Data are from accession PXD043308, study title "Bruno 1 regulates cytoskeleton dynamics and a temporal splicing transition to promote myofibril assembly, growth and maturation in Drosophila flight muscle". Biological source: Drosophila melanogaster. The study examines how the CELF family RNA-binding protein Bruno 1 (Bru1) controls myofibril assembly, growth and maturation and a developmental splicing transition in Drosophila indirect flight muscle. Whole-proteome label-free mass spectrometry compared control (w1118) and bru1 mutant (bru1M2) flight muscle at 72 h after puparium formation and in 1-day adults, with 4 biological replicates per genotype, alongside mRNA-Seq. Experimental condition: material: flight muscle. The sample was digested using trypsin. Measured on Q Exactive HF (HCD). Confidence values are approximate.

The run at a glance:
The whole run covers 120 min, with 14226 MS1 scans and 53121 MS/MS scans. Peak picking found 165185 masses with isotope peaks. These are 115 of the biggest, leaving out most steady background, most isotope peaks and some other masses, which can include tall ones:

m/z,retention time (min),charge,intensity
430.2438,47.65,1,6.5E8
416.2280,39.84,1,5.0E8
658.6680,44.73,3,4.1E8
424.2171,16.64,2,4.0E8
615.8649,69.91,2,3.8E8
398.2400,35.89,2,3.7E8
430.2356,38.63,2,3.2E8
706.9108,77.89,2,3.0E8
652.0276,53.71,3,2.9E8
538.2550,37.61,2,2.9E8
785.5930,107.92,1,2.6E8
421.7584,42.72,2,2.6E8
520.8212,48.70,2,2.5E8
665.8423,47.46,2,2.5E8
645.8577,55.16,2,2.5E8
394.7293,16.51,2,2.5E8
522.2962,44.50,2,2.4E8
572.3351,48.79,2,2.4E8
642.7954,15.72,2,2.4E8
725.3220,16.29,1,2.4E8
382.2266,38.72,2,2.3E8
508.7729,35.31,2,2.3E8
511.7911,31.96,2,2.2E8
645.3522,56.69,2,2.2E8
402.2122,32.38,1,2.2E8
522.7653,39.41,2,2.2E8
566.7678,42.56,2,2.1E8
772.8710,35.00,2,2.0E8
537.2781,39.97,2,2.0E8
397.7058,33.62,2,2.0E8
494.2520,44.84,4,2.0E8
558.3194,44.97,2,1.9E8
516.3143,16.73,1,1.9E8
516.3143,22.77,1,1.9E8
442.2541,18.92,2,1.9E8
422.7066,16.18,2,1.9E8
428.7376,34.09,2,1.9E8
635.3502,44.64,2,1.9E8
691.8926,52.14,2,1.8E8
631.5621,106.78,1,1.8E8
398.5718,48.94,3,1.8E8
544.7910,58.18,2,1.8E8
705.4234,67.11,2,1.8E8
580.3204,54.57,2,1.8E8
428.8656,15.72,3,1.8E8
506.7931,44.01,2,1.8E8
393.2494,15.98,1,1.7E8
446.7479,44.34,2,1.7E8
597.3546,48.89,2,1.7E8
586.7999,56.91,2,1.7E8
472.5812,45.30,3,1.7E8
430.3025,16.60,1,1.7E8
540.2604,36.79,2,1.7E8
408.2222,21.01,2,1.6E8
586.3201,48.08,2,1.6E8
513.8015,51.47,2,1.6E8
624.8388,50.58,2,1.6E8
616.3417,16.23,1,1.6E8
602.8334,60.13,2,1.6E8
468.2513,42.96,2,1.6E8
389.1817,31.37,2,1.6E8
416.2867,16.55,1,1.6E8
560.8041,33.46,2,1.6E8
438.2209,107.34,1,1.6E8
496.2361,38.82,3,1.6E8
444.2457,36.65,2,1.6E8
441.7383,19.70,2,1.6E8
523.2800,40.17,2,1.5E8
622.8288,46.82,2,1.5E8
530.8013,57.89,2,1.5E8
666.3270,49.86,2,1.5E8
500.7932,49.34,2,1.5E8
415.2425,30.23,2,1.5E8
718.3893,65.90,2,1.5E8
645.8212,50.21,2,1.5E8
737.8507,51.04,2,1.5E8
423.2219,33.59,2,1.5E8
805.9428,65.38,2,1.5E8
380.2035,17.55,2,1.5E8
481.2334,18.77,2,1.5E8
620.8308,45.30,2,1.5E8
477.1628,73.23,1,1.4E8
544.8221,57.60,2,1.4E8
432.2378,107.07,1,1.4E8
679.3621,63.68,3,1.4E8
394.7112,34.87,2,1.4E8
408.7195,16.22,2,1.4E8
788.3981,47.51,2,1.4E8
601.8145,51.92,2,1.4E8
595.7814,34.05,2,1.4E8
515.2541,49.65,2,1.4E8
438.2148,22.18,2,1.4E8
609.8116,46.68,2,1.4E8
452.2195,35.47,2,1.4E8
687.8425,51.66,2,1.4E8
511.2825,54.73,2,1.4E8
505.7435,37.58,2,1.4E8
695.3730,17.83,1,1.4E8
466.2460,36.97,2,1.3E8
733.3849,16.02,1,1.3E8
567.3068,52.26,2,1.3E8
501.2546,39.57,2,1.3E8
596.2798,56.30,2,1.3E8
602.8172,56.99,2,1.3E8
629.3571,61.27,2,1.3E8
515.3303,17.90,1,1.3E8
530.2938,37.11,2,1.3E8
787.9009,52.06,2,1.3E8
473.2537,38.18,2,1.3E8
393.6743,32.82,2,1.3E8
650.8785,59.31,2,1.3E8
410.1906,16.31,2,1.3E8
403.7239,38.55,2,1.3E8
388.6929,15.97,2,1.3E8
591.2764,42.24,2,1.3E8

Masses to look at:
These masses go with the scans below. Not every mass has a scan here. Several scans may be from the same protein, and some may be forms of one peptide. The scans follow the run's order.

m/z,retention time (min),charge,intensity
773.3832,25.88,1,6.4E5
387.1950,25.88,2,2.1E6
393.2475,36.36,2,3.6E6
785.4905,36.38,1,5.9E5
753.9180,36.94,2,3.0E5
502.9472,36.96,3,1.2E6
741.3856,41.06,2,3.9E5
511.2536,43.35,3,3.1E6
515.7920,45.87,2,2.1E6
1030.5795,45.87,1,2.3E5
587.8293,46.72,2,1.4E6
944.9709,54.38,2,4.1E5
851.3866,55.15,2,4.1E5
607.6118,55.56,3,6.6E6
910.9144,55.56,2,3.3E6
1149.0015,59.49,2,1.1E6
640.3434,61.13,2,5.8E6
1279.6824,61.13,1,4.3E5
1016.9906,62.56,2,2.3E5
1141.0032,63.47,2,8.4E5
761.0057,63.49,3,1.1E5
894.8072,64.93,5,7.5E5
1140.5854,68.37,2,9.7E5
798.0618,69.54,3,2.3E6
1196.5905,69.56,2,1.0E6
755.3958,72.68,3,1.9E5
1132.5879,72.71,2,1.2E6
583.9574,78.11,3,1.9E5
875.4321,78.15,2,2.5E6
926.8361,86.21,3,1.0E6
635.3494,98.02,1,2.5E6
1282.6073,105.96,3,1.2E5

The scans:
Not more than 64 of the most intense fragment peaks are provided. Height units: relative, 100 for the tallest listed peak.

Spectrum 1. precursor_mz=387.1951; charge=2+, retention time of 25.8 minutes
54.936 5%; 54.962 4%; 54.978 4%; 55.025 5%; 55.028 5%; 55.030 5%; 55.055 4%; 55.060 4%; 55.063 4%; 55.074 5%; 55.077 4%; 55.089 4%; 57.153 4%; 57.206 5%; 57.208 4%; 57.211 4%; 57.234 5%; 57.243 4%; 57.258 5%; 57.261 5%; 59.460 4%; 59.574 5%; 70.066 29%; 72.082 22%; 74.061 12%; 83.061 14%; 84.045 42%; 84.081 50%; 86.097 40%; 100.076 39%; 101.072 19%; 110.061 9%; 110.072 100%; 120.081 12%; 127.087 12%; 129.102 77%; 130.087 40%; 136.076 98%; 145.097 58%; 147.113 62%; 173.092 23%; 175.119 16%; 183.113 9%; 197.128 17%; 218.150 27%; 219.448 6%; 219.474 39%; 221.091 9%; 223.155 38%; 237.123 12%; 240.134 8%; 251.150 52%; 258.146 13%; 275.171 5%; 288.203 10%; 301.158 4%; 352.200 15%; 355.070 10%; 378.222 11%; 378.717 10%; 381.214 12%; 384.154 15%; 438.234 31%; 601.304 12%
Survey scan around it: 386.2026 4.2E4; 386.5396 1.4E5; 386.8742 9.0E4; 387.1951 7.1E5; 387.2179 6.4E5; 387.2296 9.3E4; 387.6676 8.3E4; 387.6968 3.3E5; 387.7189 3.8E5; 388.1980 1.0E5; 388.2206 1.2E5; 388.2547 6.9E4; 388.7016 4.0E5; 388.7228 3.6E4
Putative peptide: ATYGYAK
ID confidence: 99%
Ions assigned:
mz,ion
74.061,imm. T
84.081,imm. K-NH3
129.102,y(1)-H2O
130.087,y(1)-NH3
136.076,imm. Y
145.097,a(2)
147.113,y(1)
173.092,b(2)
218.150,y(2)
381.214,y(3)
384.154,int. YGY
438.234,y(4)
601.304,y(5)

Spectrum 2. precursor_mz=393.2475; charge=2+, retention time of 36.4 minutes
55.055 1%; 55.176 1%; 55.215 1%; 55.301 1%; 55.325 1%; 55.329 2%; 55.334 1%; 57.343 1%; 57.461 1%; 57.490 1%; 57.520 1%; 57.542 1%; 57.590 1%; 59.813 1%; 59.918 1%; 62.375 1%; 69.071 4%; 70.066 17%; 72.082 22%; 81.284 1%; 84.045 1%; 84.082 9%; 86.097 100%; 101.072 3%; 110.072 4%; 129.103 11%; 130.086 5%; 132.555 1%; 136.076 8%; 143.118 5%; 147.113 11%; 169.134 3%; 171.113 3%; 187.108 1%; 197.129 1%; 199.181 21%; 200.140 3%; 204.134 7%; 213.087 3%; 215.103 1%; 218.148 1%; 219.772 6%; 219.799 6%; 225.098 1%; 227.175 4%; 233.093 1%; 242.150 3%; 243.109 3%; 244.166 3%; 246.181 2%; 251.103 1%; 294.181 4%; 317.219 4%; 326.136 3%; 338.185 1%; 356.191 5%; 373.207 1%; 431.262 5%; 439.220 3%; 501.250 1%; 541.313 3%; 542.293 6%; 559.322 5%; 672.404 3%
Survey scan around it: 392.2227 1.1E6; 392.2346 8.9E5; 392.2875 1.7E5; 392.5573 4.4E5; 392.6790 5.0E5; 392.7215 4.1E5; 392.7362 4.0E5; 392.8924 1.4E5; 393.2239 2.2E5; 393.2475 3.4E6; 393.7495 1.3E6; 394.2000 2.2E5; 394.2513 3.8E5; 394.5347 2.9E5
Putative peptide: ILQNLGK
ID confidence: 99%
Ions assigned:
mz,ion
84.045,imm. Q-NH3
84.082,imm. K-NH3
86.097,imm. L/I
101.072,imm. Q
129.103,y(1)-H2O
130.086,y(1)-NH3
143.118,int. LG-CO
147.113,y(1)
171.113,int. LG
187.108,y(2)-NH3
199.181,a(2)
204.134,y(2)
227.175,b(2)
242.150,int. LQ
243.109,int. QN
317.219,y(3)
356.191,int. LQN
431.262,y(4)
542.293,y(5)-NH3
559.322,y(5)
672.404,y(6)

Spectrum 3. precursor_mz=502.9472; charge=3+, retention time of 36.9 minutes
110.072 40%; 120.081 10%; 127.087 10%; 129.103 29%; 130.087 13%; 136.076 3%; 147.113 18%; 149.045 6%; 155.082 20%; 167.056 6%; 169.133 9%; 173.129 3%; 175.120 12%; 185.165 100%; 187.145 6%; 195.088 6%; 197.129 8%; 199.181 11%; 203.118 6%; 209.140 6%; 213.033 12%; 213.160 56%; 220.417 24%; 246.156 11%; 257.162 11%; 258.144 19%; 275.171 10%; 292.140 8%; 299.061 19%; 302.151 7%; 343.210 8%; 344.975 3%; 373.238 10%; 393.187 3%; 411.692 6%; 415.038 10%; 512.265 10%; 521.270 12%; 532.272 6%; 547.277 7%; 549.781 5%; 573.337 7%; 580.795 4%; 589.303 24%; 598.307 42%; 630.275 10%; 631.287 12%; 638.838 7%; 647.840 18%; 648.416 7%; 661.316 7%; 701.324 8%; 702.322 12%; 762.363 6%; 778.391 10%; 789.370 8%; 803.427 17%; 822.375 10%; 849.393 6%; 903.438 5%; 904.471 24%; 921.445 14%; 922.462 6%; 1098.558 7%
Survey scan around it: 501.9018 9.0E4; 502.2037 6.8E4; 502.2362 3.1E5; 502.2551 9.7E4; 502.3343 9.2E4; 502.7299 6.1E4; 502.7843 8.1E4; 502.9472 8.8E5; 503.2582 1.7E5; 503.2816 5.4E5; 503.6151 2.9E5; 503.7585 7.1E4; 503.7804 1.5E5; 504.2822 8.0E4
Putative peptide: VIVPGHTTEAQVQK
ID confidence: 99%
Ions assigned:
mz,ion
110.072,imm. H
127.087,int. PG-CO
129.103,y(1)-H2O
130.087,y(1)-NH3
147.113,y(1)
155.082,int. PG
169.133,int. VP-CO
185.165,a(2)
195.088,int. GH
197.129,int. VP
213.160,b(2)
257.162,y(2)-H2O
258.144,y(2)-NH3
275.171,y(2)
292.140,int. PGH
393.187,int. PGHT
512.265,y(9)-H2O++
521.270,y(9)++
549.781,y(10)++
573.337,y(5)
589.303,y(11)-H2O++
598.307,y(11)++
638.838,y(12)-H2O++
647.840,y(12)++
803.427,y(7)
904.471,y(8)
1098.558,y(10)

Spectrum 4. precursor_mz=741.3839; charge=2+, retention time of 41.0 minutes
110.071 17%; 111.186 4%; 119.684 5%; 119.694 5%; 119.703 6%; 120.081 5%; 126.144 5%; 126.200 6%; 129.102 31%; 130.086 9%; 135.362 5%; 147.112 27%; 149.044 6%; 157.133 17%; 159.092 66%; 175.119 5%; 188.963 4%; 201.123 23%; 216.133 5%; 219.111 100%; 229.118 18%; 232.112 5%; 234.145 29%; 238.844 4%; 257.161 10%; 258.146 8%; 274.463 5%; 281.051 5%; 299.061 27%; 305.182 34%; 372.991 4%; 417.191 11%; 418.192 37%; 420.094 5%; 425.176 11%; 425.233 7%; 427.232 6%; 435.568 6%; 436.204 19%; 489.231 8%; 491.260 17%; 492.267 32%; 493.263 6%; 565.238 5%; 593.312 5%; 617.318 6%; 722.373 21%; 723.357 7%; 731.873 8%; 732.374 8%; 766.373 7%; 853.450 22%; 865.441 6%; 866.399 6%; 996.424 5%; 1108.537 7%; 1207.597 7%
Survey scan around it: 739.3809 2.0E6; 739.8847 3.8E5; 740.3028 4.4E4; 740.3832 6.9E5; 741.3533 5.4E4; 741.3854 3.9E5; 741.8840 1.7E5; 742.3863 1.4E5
Putative peptide: VEEGTLHVDNIQK
ID confidence: 99%
Ions assigned:
mz,ion
110.071,imm. H
129.102,y(1)-H2O
130.086,y(1)-NH3
147.112,y(1)
201.123,a(2)
229.118,b(2)
257.161,y(2)-H2O
258.146,y(2)-NH3
427.232,y(7)++
617.318,y(5)
732.374,precursor-H2O++
766.373,b(7)
853.450,y(7)
865.441,b(8)
1207.597,b(11)

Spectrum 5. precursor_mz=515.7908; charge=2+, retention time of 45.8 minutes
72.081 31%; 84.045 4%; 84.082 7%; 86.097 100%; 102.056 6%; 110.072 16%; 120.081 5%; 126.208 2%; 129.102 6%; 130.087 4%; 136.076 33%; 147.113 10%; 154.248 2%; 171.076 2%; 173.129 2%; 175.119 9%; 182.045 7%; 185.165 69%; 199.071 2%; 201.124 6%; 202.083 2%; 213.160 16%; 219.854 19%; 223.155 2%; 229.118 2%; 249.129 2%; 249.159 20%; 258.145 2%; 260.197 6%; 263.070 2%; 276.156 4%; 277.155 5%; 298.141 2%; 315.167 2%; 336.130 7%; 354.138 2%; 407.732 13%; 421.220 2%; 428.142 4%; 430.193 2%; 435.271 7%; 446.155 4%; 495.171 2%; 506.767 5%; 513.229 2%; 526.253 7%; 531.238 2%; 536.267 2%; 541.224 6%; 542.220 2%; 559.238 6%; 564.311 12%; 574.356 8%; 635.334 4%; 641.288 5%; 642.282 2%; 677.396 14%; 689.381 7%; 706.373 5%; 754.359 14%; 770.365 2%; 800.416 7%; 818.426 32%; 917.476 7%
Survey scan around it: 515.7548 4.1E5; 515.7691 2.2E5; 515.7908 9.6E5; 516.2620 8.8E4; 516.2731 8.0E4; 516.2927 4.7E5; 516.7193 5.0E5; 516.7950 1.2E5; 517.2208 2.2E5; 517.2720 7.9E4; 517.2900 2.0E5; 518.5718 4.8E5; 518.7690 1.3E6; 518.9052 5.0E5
Putative peptide: LVEDSNLLK
ID confidence: 99%
Ions assigned:
mz,ion
72.081,imm. V
84.045,imm. E-H2O
84.082,imm. K-NH3
86.097,imm. L/I
102.056,imm. E
129.102,y(1)-H2O
130.087,y(1)-NH3
147.113,y(1)
185.165,a(2)
201.124,int. VE-CO
202.083,int. SN
213.160,b(2)
229.118,int. VE
260.197,y(2)
315.167,int. SNL
430.193,int. DSNL
446.155,int. EDSN
526.253,b(5)-H2O
574.356,y(5)
689.381,y(6)
754.359,b(7)-NH3
800.416,y(7)-H2O
818.426,y(7)

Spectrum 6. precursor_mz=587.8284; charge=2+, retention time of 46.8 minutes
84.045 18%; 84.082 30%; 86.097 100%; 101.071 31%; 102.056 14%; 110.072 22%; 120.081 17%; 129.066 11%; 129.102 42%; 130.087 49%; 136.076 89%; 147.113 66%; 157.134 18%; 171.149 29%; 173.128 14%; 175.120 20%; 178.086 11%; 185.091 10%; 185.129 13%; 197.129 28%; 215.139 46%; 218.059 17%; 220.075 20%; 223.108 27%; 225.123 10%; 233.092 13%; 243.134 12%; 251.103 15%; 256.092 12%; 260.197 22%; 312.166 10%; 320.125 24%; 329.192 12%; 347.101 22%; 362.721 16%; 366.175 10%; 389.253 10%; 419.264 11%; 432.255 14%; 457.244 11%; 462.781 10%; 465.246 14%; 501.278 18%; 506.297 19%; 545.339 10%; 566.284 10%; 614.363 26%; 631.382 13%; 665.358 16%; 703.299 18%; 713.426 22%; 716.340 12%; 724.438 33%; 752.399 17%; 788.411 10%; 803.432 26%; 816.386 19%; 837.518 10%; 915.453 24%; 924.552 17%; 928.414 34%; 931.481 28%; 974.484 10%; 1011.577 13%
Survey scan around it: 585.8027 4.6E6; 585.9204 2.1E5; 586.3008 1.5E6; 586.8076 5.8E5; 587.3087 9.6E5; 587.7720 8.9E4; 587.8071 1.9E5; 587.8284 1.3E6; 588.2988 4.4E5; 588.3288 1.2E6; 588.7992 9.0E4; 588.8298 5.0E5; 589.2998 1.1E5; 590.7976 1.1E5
Putative peptide: YSSLHDIVIK
ID confidence: 99%
Ions assigned:
mz,ion
84.082,imm. K-NH3
86.097,imm. L/I
110.072,imm. H
129.102,y(1)-H2O
130.087,y(1)-NH3
136.076,imm. Y
147.113,y(1)
223.108,a(2)
233.092,b(2)-H2O
251.103,b(2)
260.197,y(2)
320.125,b(3)-H2O
362.721,y(6)++
366.175,int. LHD
419.264,y(7)++
462.781,y(8)++
465.246,int. HDIV
506.297,y(9)++
703.299,b(6)
724.438,y(6)
816.386,b(7)
837.518,y(7)
915.453,b(8)
924.552,y(8)
1011.577,y(9)
Likely interfering peptide: GC(+57.02)EIVIATPGR, charge 2, m/z 586.81; its peaks: y(1) 175.120, b(2) 218.059, y(3) 329.192, b(3) 347.101, y(5) 501.278, y(6) 614.363, y(7) 713.426

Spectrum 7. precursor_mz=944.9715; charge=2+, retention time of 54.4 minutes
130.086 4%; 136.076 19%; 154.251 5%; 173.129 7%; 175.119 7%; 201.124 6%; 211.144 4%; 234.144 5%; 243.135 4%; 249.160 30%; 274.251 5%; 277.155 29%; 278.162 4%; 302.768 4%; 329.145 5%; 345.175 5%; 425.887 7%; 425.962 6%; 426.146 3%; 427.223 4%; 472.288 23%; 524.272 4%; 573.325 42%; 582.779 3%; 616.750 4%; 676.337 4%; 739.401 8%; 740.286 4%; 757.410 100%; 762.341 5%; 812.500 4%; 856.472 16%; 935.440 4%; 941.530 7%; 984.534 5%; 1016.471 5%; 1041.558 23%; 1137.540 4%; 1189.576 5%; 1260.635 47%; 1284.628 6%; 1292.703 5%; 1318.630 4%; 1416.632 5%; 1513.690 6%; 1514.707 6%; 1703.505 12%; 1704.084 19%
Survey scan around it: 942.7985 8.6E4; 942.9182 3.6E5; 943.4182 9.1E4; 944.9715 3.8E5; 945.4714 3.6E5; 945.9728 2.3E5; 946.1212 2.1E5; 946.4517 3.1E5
Putative peptide: YLVNDNEGGAVPSPLESK
ID confidence: 99%
Ions assigned:
mz,ion
130.086,y(1)-NH3
136.076,imm. Y
211.144,int. PL
234.144,y(2)
243.135,int. LE
249.160,a(2)
277.155,b(2)
329.145,int. VND
345.175,y(3)-H2O
524.272,int. PSPLE
573.325,y(5)
739.401,y(7)-H2O
757.410,y(7)
856.472,y(8)
984.534,y(10)
1041.558,y(11)
1284.628,y(13)
1513.690,y(15)

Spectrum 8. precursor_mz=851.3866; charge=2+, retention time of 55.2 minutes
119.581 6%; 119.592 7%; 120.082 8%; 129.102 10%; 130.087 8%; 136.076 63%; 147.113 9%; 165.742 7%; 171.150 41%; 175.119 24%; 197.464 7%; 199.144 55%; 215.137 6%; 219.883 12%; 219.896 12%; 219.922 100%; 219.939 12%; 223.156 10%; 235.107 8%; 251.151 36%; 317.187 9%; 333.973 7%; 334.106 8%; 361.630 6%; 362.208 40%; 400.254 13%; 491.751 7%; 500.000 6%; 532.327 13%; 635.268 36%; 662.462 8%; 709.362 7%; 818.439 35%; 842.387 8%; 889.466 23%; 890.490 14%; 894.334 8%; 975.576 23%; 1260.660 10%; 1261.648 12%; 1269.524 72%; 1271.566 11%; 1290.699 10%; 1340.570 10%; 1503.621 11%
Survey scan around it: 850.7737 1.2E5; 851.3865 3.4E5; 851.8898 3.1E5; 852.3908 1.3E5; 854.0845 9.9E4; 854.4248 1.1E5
Putative peptide: VVYAPSDEWYDETK
ID confidence: 85%
Also possible: something else - 15%
Ions assigned:
mz,ion
129.102,y(1)-H2O
130.087,y(1)-NH3
136.076,imm. Y
147.113,y(1)
171.150,a(2)
199.144,b(2)
235.107,int. YA
362.208,b(3)
635.268,y(10)++
842.387,precursor-H2O++
1269.524,y(10)
1340.570,y(11)
1503.621,y(12)

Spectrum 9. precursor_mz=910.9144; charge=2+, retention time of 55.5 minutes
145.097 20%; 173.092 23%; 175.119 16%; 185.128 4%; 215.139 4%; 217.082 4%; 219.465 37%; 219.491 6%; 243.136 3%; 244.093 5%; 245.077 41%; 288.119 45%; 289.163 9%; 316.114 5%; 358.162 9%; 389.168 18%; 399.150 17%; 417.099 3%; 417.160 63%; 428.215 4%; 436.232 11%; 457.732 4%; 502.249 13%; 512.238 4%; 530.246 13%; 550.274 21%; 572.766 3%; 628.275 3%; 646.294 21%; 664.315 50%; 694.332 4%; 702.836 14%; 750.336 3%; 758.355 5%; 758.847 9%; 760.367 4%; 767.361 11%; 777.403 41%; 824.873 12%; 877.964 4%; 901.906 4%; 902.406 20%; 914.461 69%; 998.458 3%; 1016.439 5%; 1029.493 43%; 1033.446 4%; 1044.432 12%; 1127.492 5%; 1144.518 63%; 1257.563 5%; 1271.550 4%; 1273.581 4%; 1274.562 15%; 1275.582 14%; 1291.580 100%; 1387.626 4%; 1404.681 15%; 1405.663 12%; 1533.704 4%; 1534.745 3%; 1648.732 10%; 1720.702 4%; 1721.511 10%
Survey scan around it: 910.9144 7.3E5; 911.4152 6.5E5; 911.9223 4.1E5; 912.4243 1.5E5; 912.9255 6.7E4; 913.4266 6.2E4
Putative peptide: TADEIFDDHLNNFNR
ID confidence: 99%
Ions assigned:
mz,ion
145.097,a(2)
173.092,b(2)
175.119,y(1)
215.139,int. EI-CO
217.082,int. DE-CO
243.136,int. EI
245.077,int. DE
288.119,b(3)
289.163,y(2)
316.114,int. ADE
358.162,int. DEI
389.168,a(4)
399.150,b(4)-H2O
417.160,b(4)
436.232,y(3)
457.732,y(7)++
502.249,a(5)
512.238,b(5)-H2O
530.246,b(5)
550.274,y(4)
572.766,y(9)++
646.294,y(10)++
664.315,y(5)
694.332,y(11)-NH3++
702.836,y(11)++
758.355,y(12)-H2O++
758.847,y(12)-NH3++
760.367,y(6)-NH3
767.361,y(12)++
777.403,y(6)
824.873,y(13)++
901.906,precursor-H2O++
902.406,precursor-NH3++
914.461,y(7)
1016.439,a(9)
1029.493,y(8)
1044.432,b(9)
1127.492,y(9)-NH3
1144.518,y(9)
1271.550,b(11)
1273.581,y(10)-H2O
1274.562,y(10)-NH3
1291.580,y(10)
1387.626,y(11)-NH3
1404.681,y(11)
1533.704,y(12)
1648.732,y(13)

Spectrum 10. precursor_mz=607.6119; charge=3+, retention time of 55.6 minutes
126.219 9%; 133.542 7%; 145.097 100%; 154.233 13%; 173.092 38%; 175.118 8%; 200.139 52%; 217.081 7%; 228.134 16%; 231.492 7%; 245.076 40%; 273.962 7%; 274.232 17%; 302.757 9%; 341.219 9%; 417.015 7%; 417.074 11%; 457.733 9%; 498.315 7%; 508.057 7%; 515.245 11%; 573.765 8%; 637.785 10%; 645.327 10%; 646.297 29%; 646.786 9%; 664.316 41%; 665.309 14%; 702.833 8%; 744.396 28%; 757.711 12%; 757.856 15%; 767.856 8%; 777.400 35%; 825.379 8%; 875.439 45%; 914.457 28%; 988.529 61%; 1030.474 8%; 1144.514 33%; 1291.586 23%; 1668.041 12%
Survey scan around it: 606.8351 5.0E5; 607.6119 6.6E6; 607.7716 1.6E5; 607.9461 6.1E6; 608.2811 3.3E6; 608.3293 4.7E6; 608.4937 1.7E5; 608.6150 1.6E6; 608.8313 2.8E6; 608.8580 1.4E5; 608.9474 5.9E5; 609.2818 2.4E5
The same neutral mass as scan 9, in a different charge state and at about the same time. Shared peaks include scan 9's y(5), y(6), y(7), y(7)++, y(9), y(10), y(10)++ and y(11)++.
Putative peptide: TADEIFDDHLNNFNR
ID confidence: 99%
Ions assigned:
mz,ion
145.097,a(2)
173.092,b(2)
175.118,y(1)
217.081,int. DE-CO
245.076,int. DE
457.733,y(7)++
515.245,y(8)++
637.785,y(10)-NH3++
646.297,y(10)++
664.316,y(5)
702.833,y(11)++
777.400,y(6)
914.457,y(7)
1144.514,y(9)
1291.586,y(10)
Likely interfering peptide: NILMVANEVGR, charge 2, m/z 608.33; its peaks: b(2) 228.134, b(3) 341.219, y(6) 645.327, y(7) 744.396, y(8) 875.439, y(9) 988.529

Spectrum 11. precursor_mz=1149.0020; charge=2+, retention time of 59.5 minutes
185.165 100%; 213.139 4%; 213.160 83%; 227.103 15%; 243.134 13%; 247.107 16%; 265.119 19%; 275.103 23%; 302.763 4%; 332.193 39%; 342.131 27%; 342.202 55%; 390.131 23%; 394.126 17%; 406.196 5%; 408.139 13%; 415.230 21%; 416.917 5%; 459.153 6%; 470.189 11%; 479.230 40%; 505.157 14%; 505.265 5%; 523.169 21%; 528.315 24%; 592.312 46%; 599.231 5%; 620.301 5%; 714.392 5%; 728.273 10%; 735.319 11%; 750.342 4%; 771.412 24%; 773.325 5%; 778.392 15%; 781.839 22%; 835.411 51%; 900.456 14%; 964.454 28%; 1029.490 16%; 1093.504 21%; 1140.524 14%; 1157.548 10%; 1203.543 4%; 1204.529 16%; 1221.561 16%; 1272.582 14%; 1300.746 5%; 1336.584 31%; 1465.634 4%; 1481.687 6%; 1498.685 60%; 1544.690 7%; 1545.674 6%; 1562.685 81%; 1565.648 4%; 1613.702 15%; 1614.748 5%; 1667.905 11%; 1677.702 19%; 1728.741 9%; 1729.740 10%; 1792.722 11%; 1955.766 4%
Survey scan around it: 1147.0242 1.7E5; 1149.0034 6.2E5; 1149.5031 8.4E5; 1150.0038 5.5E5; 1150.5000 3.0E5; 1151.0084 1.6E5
Putative peptide: VIEYDDPEDQEEGWLM(+15.99)GQK
ID confidence: 99%
Ions assigned:
mz,ion
185.165,a(2)
213.160,b(2)
227.103,int. PE
243.134,int. IE
332.193,y(3)
342.131,int. DPE
342.202,b(3)
390.131,int. EYD-H2O
394.126,int. YDD
406.196,int. IEY
408.139,int. EYD
415.230,y(4)-CH4SO
470.189,int. PEDQ
479.230,y(4)
505.265,b(4)
523.169,int. EYDD
528.315,y(5)-CH4SO
592.312,y(5)
599.231,int. PEDQE
620.301,b(5)
714.392,y(6)-CH4SO
728.273,int. PEDQEE
735.319,b(6)
771.412,y(7)-CH4SO
773.325,y(13)-NH3++
778.392,y(6)
781.839,y(13)++
835.411,y(7)
900.456,y(8)-CH4SO
964.454,y(8)
1093.504,y(9)
1203.543,y(10)-H2O
1204.529,y(10)-NH3
1221.561,y(10)
1272.582,y(11)-CH4SO
1336.584,y(11)
1465.634,y(12)
1498.685,y(13)-CH4SO
1544.690,y(13)-H2O
1545.674,y(13)-NH3
1562.685,y(13)
1613.702,y(14)-CH4SO
1677.702,y(14)
1728.741,y(15)-CH4SO
1729.740,y(15)-CH4SO isotope
1792.722,y(15)
1955.766,y(16)

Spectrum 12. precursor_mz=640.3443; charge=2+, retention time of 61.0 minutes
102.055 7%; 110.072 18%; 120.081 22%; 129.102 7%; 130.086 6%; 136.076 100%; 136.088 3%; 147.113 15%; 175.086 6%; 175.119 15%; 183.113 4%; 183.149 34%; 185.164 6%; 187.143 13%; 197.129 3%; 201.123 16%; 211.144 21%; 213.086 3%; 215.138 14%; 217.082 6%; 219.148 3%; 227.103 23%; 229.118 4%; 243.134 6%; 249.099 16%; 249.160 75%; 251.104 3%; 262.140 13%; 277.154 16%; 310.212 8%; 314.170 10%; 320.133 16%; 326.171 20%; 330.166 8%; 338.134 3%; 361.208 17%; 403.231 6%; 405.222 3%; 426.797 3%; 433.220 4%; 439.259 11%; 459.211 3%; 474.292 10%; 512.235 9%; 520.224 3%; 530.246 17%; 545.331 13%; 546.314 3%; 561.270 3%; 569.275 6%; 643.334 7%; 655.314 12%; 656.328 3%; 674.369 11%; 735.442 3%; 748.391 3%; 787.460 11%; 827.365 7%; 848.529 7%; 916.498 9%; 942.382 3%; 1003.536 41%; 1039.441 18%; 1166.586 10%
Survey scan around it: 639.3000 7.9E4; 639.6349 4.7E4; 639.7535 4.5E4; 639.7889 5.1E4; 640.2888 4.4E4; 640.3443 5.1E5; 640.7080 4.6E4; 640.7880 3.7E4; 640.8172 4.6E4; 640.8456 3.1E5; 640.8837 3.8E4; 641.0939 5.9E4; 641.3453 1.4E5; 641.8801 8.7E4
Putative peptide: IYSELEAIVDK
ID confidence: 99%
Ions assigned:
mz,ion
102.055,imm. E
129.102,y(1)-H2O
130.086,y(1)-NH3
136.076,imm. Y
147.113,y(1)
215.138,int. EL-CO
217.082,int. SE
243.134,int. EL
249.160,a(2)
251.104,int. YS
262.140,y(2)
277.154,b(2)
314.170,int. LEA
330.166,int. SEL
361.208,y(3)
459.211,int. SELE
474.292,y(4)
545.331,y(5)
674.369,y(6)
787.460,y(7)
916.498,y(8)
1003.536,y(9)
1166.586,y(10)

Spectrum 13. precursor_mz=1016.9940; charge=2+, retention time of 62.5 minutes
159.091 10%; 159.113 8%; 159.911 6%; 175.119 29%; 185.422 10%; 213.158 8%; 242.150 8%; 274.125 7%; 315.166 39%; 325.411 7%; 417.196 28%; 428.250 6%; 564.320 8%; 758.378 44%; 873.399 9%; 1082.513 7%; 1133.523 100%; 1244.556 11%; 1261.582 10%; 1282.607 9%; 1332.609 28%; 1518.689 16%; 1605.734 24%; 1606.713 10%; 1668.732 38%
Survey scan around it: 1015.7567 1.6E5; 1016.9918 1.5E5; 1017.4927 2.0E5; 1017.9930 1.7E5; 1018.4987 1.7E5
Putative peptide: SVQLSWAQPYDGNSPLDR
ID confidence: 99%
Ions assigned:
mz,ion
159.091,imm. W
159.113,a(2)
175.119,y(1)
242.150,int. QL
315.166,b(3)
428.250,b(4)
758.378,y(7)
873.399,y(8)
1133.523,y(10)
1244.556,y(11)-NH3
1261.582,y(11)
1332.609,b(12)
1518.689,y(13)
1605.734,y(14)

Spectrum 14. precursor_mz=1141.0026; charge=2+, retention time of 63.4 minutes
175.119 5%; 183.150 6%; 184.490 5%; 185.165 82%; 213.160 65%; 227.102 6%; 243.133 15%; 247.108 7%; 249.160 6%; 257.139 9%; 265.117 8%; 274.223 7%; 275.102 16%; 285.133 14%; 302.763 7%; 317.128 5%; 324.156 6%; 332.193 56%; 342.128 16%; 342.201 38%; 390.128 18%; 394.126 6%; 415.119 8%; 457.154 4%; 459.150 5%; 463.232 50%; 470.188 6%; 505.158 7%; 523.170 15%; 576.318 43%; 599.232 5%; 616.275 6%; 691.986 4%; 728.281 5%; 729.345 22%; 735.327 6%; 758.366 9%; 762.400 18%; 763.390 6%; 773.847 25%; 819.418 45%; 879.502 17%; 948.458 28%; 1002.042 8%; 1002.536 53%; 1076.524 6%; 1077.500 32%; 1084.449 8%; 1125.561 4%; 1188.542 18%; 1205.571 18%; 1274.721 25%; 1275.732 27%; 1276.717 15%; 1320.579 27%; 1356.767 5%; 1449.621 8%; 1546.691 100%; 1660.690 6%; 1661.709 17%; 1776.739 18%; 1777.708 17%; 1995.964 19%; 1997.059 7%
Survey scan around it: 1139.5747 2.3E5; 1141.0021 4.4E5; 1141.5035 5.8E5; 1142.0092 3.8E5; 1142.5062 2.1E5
Against scan 11, this peptide measures about 16.00 Da lighter. Shared peaks include scan 11's b(2), b(3), b(6) and y(3). Moved by the same mass: scan 11's y(4) to 463.232, y(5) to 576.318, y(6) to 762.400, y(7) to 819.418, y(8) to 948.458.
Putative peptide: VIEYDDPEDQEEGWLMGQK
ID confidence: 99%
Ions assigned:
mz,ion
185.165,a(2)
213.160,b(2)
227.102,int. PE
243.133,int. IE
317.128,int. MGQ
332.193,y(3)
342.128,int. DPE
342.201,b(3)
394.126,int. YDD
457.154,int. DDPE
463.232,y(4)
470.188,int. PEDQ
523.170,int. EYDD
576.318,y(5)
599.232,int. PEDQE
735.327,b(6)
762.400,y(6)
773.847,y(13)++
819.418,y(7)
948.458,y(8)
1077.500,y(9)
1188.542,y(10)-NH3
1205.571,y(10)
1320.579,y(11)
1449.621,y(12)
1546.691,y(13)
1661.709,y(14)
1776.739,y(15)

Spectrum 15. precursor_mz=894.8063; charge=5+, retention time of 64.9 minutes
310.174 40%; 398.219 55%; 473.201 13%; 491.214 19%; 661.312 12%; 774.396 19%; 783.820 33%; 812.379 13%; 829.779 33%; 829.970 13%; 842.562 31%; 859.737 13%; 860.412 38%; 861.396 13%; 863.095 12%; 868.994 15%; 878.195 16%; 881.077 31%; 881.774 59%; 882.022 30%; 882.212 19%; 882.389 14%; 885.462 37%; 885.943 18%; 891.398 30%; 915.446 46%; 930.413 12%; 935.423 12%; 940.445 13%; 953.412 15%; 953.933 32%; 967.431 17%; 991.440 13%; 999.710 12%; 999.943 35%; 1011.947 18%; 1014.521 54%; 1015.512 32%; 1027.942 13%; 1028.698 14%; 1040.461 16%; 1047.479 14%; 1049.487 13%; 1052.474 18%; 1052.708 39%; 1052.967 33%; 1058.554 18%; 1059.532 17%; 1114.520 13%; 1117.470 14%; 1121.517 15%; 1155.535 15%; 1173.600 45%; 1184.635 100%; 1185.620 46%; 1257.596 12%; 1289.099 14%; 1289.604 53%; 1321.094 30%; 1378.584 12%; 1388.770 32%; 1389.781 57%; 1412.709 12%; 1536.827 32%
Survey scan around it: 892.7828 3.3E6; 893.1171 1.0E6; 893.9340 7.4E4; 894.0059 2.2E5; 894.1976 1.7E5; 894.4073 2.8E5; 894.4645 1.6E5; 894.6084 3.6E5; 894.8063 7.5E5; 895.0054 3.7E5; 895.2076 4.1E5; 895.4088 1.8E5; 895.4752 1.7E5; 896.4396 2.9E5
Putative peptide: none found

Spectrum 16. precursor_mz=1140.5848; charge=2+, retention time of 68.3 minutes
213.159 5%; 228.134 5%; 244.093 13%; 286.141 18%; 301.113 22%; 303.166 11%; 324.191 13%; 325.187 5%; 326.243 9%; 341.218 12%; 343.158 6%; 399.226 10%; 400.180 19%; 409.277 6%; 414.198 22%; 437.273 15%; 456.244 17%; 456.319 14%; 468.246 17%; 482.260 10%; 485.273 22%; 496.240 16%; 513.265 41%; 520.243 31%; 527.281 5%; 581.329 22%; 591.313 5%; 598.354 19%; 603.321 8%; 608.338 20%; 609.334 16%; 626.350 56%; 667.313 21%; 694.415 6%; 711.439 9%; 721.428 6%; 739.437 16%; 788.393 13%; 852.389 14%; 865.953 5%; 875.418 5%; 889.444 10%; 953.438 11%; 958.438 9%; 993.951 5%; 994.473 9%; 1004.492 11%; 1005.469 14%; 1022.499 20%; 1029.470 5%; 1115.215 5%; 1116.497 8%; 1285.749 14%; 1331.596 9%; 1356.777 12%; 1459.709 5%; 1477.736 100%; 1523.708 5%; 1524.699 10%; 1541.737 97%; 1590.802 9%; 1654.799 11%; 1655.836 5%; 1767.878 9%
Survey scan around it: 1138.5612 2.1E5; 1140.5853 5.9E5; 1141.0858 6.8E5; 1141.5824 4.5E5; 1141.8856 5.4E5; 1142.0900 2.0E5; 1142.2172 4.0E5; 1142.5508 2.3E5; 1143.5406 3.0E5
Putative peptide: LGDQVLIPLNTYTGQFPEM(+15.99)K
ID confidence: 99%
Ions assigned:
mz,ion
213.159,int. VL
228.134,int. QV
244.093,int. DQ
286.141,b(3)
301.113,int. GDQ
325.187,int. PLN
326.243,int. VLI
341.218,int. QVL
400.180,int. GDQV
414.198,b(4)
456.244,y(4)-CH4SO
485.273,a(5)
496.240,b(5)-NH3
513.265,b(5)
520.243,y(4)
598.354,a(6)
608.338,b(6)-H2O
609.334,b(6)-NH3
626.350,b(6)
667.313,y(5)
711.439,a(7)
721.428,b(7)-H2O
739.437,b(7)
788.393,y(7)-CH4SO
852.389,y(7)
889.444,y(8)-CH4SO
953.438,y(8)
1116.497,y(9)
1331.596,y(11)
1477.736,y(13)-CH4SO
1523.708,y(13)-H2O
1524.699,y(13)-NH3
1541.737,y(13)
1654.799,y(14)
1767.878,y(15)

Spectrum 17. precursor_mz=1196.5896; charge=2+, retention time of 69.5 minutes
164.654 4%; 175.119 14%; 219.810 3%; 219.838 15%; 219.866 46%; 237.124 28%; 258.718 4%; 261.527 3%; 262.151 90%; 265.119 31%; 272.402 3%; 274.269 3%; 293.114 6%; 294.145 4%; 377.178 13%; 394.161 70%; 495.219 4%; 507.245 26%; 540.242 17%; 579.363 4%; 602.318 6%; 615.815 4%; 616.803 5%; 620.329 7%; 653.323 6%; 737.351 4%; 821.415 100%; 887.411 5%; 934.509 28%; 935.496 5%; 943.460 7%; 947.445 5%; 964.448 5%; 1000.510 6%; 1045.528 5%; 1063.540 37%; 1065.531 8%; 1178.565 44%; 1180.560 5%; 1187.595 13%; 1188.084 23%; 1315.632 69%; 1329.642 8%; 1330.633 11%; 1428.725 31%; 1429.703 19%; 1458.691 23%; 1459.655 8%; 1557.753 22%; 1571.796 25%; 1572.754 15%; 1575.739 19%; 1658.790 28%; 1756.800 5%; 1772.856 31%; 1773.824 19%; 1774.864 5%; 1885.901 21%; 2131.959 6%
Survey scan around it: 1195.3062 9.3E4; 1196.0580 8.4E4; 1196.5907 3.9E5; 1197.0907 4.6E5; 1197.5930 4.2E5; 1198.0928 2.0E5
Putative peptide: TYEILNTELHDELPALYDSR
ID confidence: 99%
Ions assigned:
mz,ion
175.119,y(1)
237.124,a(2)
262.151,y(2)
265.119,b(2)
293.114,int. YE
377.178,y(3)
394.161,b(3)
495.219,int. ELHD
507.245,b(4)
540.242,y(4)
602.318,b(5)-H2O
620.329,b(5)
653.323,y(5)
821.415,y(7)
934.509,y(8)
943.460,y(16)++
947.445,b(8)-NH3
964.448,b(8)
1045.528,y(9)-H2O
1063.540,y(9)
1178.565,y(10)
1187.595,precursor-H2O++
1188.084,precursor-NH3++
1315.632,y(11)
1329.642,b(11)
1428.725,y(12)
1458.691,b(12)
1557.753,y(13)
1658.790,y(14)
1772.856,y(15)
1885.901,y(16)

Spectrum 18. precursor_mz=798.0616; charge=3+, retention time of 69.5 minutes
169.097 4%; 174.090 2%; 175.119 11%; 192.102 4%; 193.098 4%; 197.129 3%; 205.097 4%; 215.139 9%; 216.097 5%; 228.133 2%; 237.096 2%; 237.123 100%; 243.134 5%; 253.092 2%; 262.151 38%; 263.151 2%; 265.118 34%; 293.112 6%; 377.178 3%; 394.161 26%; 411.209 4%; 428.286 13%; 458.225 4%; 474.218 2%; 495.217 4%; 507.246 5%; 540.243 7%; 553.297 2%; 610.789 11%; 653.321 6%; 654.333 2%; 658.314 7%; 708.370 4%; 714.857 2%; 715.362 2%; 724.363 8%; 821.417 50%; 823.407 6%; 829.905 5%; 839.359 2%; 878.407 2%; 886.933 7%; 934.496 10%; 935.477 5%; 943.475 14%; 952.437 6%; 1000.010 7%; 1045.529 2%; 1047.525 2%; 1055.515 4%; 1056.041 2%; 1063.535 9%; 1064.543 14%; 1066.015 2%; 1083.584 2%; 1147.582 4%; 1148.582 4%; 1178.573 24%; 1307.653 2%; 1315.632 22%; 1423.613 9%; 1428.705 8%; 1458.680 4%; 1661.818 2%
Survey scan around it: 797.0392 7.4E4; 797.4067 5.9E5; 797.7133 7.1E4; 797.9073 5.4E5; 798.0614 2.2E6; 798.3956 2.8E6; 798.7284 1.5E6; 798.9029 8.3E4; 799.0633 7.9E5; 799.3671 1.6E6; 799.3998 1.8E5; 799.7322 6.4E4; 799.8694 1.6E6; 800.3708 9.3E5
The same neutral mass as scan 17, in a different charge state and at about the same time. The peaks in common include that scan's y(5), y(7), y(8), y(9), y(10), y(11), y(12) and y(16)++.
Putative peptide: TYEILNTELHDELPALYDSR
ID confidence: 99%
Ions assigned:
mz,ion
169.097,int. PA
175.119,y(1)
215.139,int. EI-CO
216.097,int. NT
228.133,int. LN
237.123,a(2)
243.134,int. EI
253.092,int. HD
262.151,y(2)
265.118,b(2)
293.112,int. YE
377.178,y(3)
394.161,b(3)
411.209,y(7)++
458.225,int. LNTE
495.217,int. ELHD
507.246,b(4)
540.243,y(4)
653.321,y(5)
658.314,y(11)++
714.857,y(12)++
715.362,y(12)++ isotope
724.363,y(6)
821.417,y(7)
829.905,y(14)++
878.407,y(15)-NH3++
886.933,y(15)++
934.496,y(8)
943.475,y(16)++
1000.010,y(17)++
1045.529,y(9)-H2O
1055.515,y(18)-H2O++
1063.535,y(9)
1064.543,y(18)++
1066.015,b(18)++
1178.573,y(10)
1315.632,y(11)
1428.705,y(12)
1458.680,b(12)

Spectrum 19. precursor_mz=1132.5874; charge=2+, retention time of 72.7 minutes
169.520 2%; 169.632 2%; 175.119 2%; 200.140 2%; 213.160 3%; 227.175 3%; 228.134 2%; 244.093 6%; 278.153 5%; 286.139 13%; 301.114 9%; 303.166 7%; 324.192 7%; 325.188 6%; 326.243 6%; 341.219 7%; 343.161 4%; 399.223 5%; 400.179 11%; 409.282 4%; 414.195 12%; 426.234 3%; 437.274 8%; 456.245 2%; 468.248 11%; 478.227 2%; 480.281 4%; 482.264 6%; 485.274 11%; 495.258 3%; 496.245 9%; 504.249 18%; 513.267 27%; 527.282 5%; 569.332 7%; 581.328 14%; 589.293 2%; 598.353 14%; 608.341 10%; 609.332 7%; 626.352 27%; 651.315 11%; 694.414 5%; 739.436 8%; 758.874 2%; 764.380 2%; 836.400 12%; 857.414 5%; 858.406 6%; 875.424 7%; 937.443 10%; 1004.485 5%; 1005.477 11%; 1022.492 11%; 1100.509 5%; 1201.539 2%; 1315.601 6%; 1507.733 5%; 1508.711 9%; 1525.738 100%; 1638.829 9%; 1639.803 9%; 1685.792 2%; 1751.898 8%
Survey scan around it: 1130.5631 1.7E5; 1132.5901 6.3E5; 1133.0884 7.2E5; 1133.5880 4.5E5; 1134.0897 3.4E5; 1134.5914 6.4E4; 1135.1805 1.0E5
Against scan 16, the neutral mass is about 15.99 Da lighter. Shared peaks include scan 16's b(3), b(4), b(5), b(6) and b(7). Moved by the same mass: that scan's y(4) to 504.249, y(5) to 651.315, y(7) to 836.400, y(8) to 937.443, y(9) to 1100.509.
Putative peptide: LGDQVLIPLNTYTGQFPEMK
ID confidence: 99%
Ions assigned:
mz,ion
200.140,int. QV-CO
213.160,int. VL
227.175,int. LI
228.134,int. QV
244.093,int. DQ
278.153,y(2)
286.139,b(3)
301.114,int. GDQ
325.188,int. PLN
326.243,int. VLI
341.219,int. QVL
343.161,int. DQV
414.195,b(4)
426.234,int. PLNT
456.245,int. DQVL
485.274,a(5)
495.258,b(5)-H2O
496.245,b(5)-NH3
504.249,y(4)
513.267,b(5)
598.353,a(6)
608.341,b(6)-H2O
609.332,b(6)-NH3
626.352,b(6)
651.315,y(5)
739.436,b(7)
836.400,y(7)
937.443,y(8)
1100.509,y(9)
1315.601,y(11)
1507.733,y(13)-H2O
1508.711,y(13)-NH3
1525.738,y(13)
1638.829,y(14)
1751.898,y(15)

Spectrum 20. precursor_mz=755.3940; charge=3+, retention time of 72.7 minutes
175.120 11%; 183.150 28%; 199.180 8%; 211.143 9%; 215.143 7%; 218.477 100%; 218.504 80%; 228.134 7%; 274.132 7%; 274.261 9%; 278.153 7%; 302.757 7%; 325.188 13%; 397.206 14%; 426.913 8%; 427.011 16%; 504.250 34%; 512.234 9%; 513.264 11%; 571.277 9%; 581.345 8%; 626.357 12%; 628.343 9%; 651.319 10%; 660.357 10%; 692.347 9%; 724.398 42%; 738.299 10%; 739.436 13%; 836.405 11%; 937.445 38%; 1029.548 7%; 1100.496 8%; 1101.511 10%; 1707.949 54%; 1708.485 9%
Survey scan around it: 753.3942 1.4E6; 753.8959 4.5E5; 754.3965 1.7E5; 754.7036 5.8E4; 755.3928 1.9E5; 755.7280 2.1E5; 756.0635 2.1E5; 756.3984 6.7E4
Same neutral mass as scan 19, in a different charge state and at about the same time. Recurring here: that scan's b(5), b(6), b(7), y(2), y(4), y(5), y(7) and y(8).
Putative peptide: LGDQVLIPLNTYTGQFPEMK
ID confidence: 90%
Ions assigned:
mz,ion
278.153,y(2)
325.188,int. PLN
504.250,y(4)
513.264,b(5)
626.357,b(6)
651.319,y(5)
739.436,b(7)
836.405,y(7)
937.445,y(8)

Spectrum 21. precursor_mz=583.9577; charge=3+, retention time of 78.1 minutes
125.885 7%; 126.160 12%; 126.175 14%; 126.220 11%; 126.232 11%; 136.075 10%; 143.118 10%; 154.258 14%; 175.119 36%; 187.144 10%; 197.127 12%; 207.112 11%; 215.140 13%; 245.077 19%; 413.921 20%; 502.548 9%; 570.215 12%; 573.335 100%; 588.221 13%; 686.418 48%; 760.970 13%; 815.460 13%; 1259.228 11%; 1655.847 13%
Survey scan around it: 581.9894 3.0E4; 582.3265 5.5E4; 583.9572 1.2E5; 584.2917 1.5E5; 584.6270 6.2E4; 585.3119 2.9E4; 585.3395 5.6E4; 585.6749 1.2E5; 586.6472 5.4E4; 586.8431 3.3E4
Putative peptide: EDVDELSFEIGDLIR
ID confidence: 90%
Ions assigned:
mz,ion
175.119,y(1)
245.077,b(2)
573.335,y(5)
588.221,b(5)
686.418,y(6)
815.460,y(7)

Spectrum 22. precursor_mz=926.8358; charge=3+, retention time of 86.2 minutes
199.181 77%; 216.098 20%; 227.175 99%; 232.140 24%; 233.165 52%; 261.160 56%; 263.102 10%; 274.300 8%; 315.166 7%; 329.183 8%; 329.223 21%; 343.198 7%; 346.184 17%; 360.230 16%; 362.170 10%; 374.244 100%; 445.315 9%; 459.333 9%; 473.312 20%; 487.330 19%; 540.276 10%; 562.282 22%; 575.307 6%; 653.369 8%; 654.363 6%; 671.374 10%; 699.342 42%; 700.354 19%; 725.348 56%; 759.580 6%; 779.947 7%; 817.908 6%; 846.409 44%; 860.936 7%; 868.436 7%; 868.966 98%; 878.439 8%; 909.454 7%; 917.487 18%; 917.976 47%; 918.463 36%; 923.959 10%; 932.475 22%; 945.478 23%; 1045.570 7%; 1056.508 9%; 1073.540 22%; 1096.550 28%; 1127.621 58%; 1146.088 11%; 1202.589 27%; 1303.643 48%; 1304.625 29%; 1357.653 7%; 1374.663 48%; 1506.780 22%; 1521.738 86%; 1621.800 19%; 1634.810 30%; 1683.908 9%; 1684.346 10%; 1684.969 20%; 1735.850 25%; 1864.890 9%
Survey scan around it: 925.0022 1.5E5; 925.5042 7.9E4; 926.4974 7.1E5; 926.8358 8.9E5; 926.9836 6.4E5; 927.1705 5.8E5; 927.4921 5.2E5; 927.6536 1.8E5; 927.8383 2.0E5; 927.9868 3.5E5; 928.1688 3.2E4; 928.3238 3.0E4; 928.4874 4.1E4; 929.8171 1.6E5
Putative peptide: ILFLVTNLQTLFATEQVFHNETAK selected as M+1
ID confidence: 99%
Ions assigned:
mz,ion
199.181,a(2)
216.098,int. TN
227.175,b(2)
233.165,int. LF-CO
261.160,int. LF
315.166,int. VTN
329.183,int. TNL
343.198,int. LQT
360.230,int. FLV
374.244,b(3)
459.333,a(4)
473.312,int. LFLV
487.330,b(4)
562.282,y(5)
699.342,y(6)
817.908,y(14)++
846.409,y(7)
868.436,y(15)++
923.959,y(16)-NH3++
932.475,y(16)++
945.478,y(8)
1056.508,y(9)-NH3
1073.540,y(9)
1096.550,y(19)++
1146.088,y(20)++
1202.589,y(10)
1303.643,y(11)
1357.653,y(12)-NH3
1374.663,y(12)
1521.738,y(13)
1634.810,y(14)
1735.850,y(15)

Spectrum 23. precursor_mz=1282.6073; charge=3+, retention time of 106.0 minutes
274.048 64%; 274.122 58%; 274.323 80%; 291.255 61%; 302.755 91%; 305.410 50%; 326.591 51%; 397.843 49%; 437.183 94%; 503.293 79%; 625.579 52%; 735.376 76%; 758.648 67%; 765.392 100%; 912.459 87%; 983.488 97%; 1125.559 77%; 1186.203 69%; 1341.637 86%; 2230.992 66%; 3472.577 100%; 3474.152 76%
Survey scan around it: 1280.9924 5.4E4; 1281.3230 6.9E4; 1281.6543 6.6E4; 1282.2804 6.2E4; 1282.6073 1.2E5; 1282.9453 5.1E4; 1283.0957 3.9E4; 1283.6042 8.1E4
Putative peptide: IEDGN(+0.98)NFGVSIQEDTLAEIQTVESEAAAFFDQISR selected as M+1
ID confidence: 20%
Also possible: IEDGNN(+0.98)FGVSIQEDTLAEIQTVESEAAAFFDQISR selected as M+1 - 20%; IEDGNNFGVSIQEDTLAEIQ(+0.98)TVESEAAAFFDQISR selected as M+1 - 5%; IEDGNNFGVSIQ(+0.98)EDTLAEIQTVESEAAAFFDQISR selected as M+1 - 5%; something else - 50%
Ions assigned (top candidate):
mz,ion
503.293,y(4)
765.392,y(6)
912.459,y(7)
983.488,y(8)
1125.559,y(10)
1341.637,y(12)

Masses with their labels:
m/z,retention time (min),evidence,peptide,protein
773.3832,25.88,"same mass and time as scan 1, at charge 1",ATYGYAK,Amph
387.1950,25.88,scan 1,ATYGYAK,Amph
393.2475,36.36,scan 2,ILQNLGK,Amph
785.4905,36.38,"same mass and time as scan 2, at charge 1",ILQNLGK,Amph
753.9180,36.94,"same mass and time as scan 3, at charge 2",VIVPGHTTEAQVQK,Dscam1
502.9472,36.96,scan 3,VIVPGHTTEAQVQK,Dscam1
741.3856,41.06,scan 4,VEEGTLHVDNIQK,Dscam1
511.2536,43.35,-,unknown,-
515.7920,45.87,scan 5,LVEDSNLLK,REG
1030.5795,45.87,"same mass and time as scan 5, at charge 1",LVEDSNLLK,REG
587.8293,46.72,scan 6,YSSLHDIVIK,REG
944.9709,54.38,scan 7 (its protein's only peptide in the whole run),YLVNDNEGGAVPSPLESK,Sac1 (rests on one peptide)
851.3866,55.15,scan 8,VVYAPSDEWYDETK,Dscam1
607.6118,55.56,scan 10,TADEIFDDHLNNFNR,Amph
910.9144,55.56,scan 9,TADEIFDDHLNNFNR,Amph
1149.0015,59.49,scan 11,VIEYDDPEDQEEGWLM(+15.99)GQK,Amph
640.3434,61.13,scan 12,IYSELEAIVDK,Amph
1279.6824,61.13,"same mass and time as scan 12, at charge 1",IYSELEAIVDK,Amph
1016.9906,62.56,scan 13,SVQLSWAQPYDGNSPLDR,Dscam1
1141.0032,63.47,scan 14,VIEYDDPEDQEEGWLMGQK,Amph
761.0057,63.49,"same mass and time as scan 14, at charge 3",VIEYDDPEDQEEGWLMGQK,Amph
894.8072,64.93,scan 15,unknown,-
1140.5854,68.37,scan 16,LGDQVLIPLNTYTGQFPEM(+15.99)K,Amph
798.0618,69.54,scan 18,TYEILNTELHDELPALYDSR,Amph
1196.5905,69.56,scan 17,TYEILNTELHDELPALYDSR,Amph
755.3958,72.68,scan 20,LGDQVLIPLNTYTGQFPEMK,Amph
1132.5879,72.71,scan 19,LGDQVLIPLNTYTGQFPEMK,Amph
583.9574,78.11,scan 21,EDVDELSFEIGDLIR,Amph
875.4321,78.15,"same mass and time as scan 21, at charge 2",EDVDELSFEIGDLIR,Amph
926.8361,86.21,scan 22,ILFLVTNLQTLFATEQVFHNETAK selected as M+1,Amph
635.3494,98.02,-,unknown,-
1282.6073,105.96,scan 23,IEDGN(+0.98)NFGVSIQEDTLAEIQTVESEAAAFFDQISR selected as M+1 (only a guess),"REG, if the peptide is right"

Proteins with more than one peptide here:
- Scans 1, 2, 9, 10, 11, 12, 14, 16, 17, 18, 19, 20, 21 and 22: 9 peptides of Amphiphysin (Amph, Q7KLE5). These scans cover residues 24-30, 34-48, 113-132, 181-235 and 545-585 of its 602 residues.
- Scans 3, 4, 8 and 13: 4 peptides of Cell adhesion molecule Dscam1 (Dscam1, Q0E9H9). These scans cover residues 770-782, 926-943, 961-974 and 1152-1165 of its 2016 residues.
- Scans 5 and 6: 2 peptides of LD45860p (REG, Q9V3P3). These scans cover residues 120-128 and 219-228 of its 245 residues. Scan 23 may belong here too.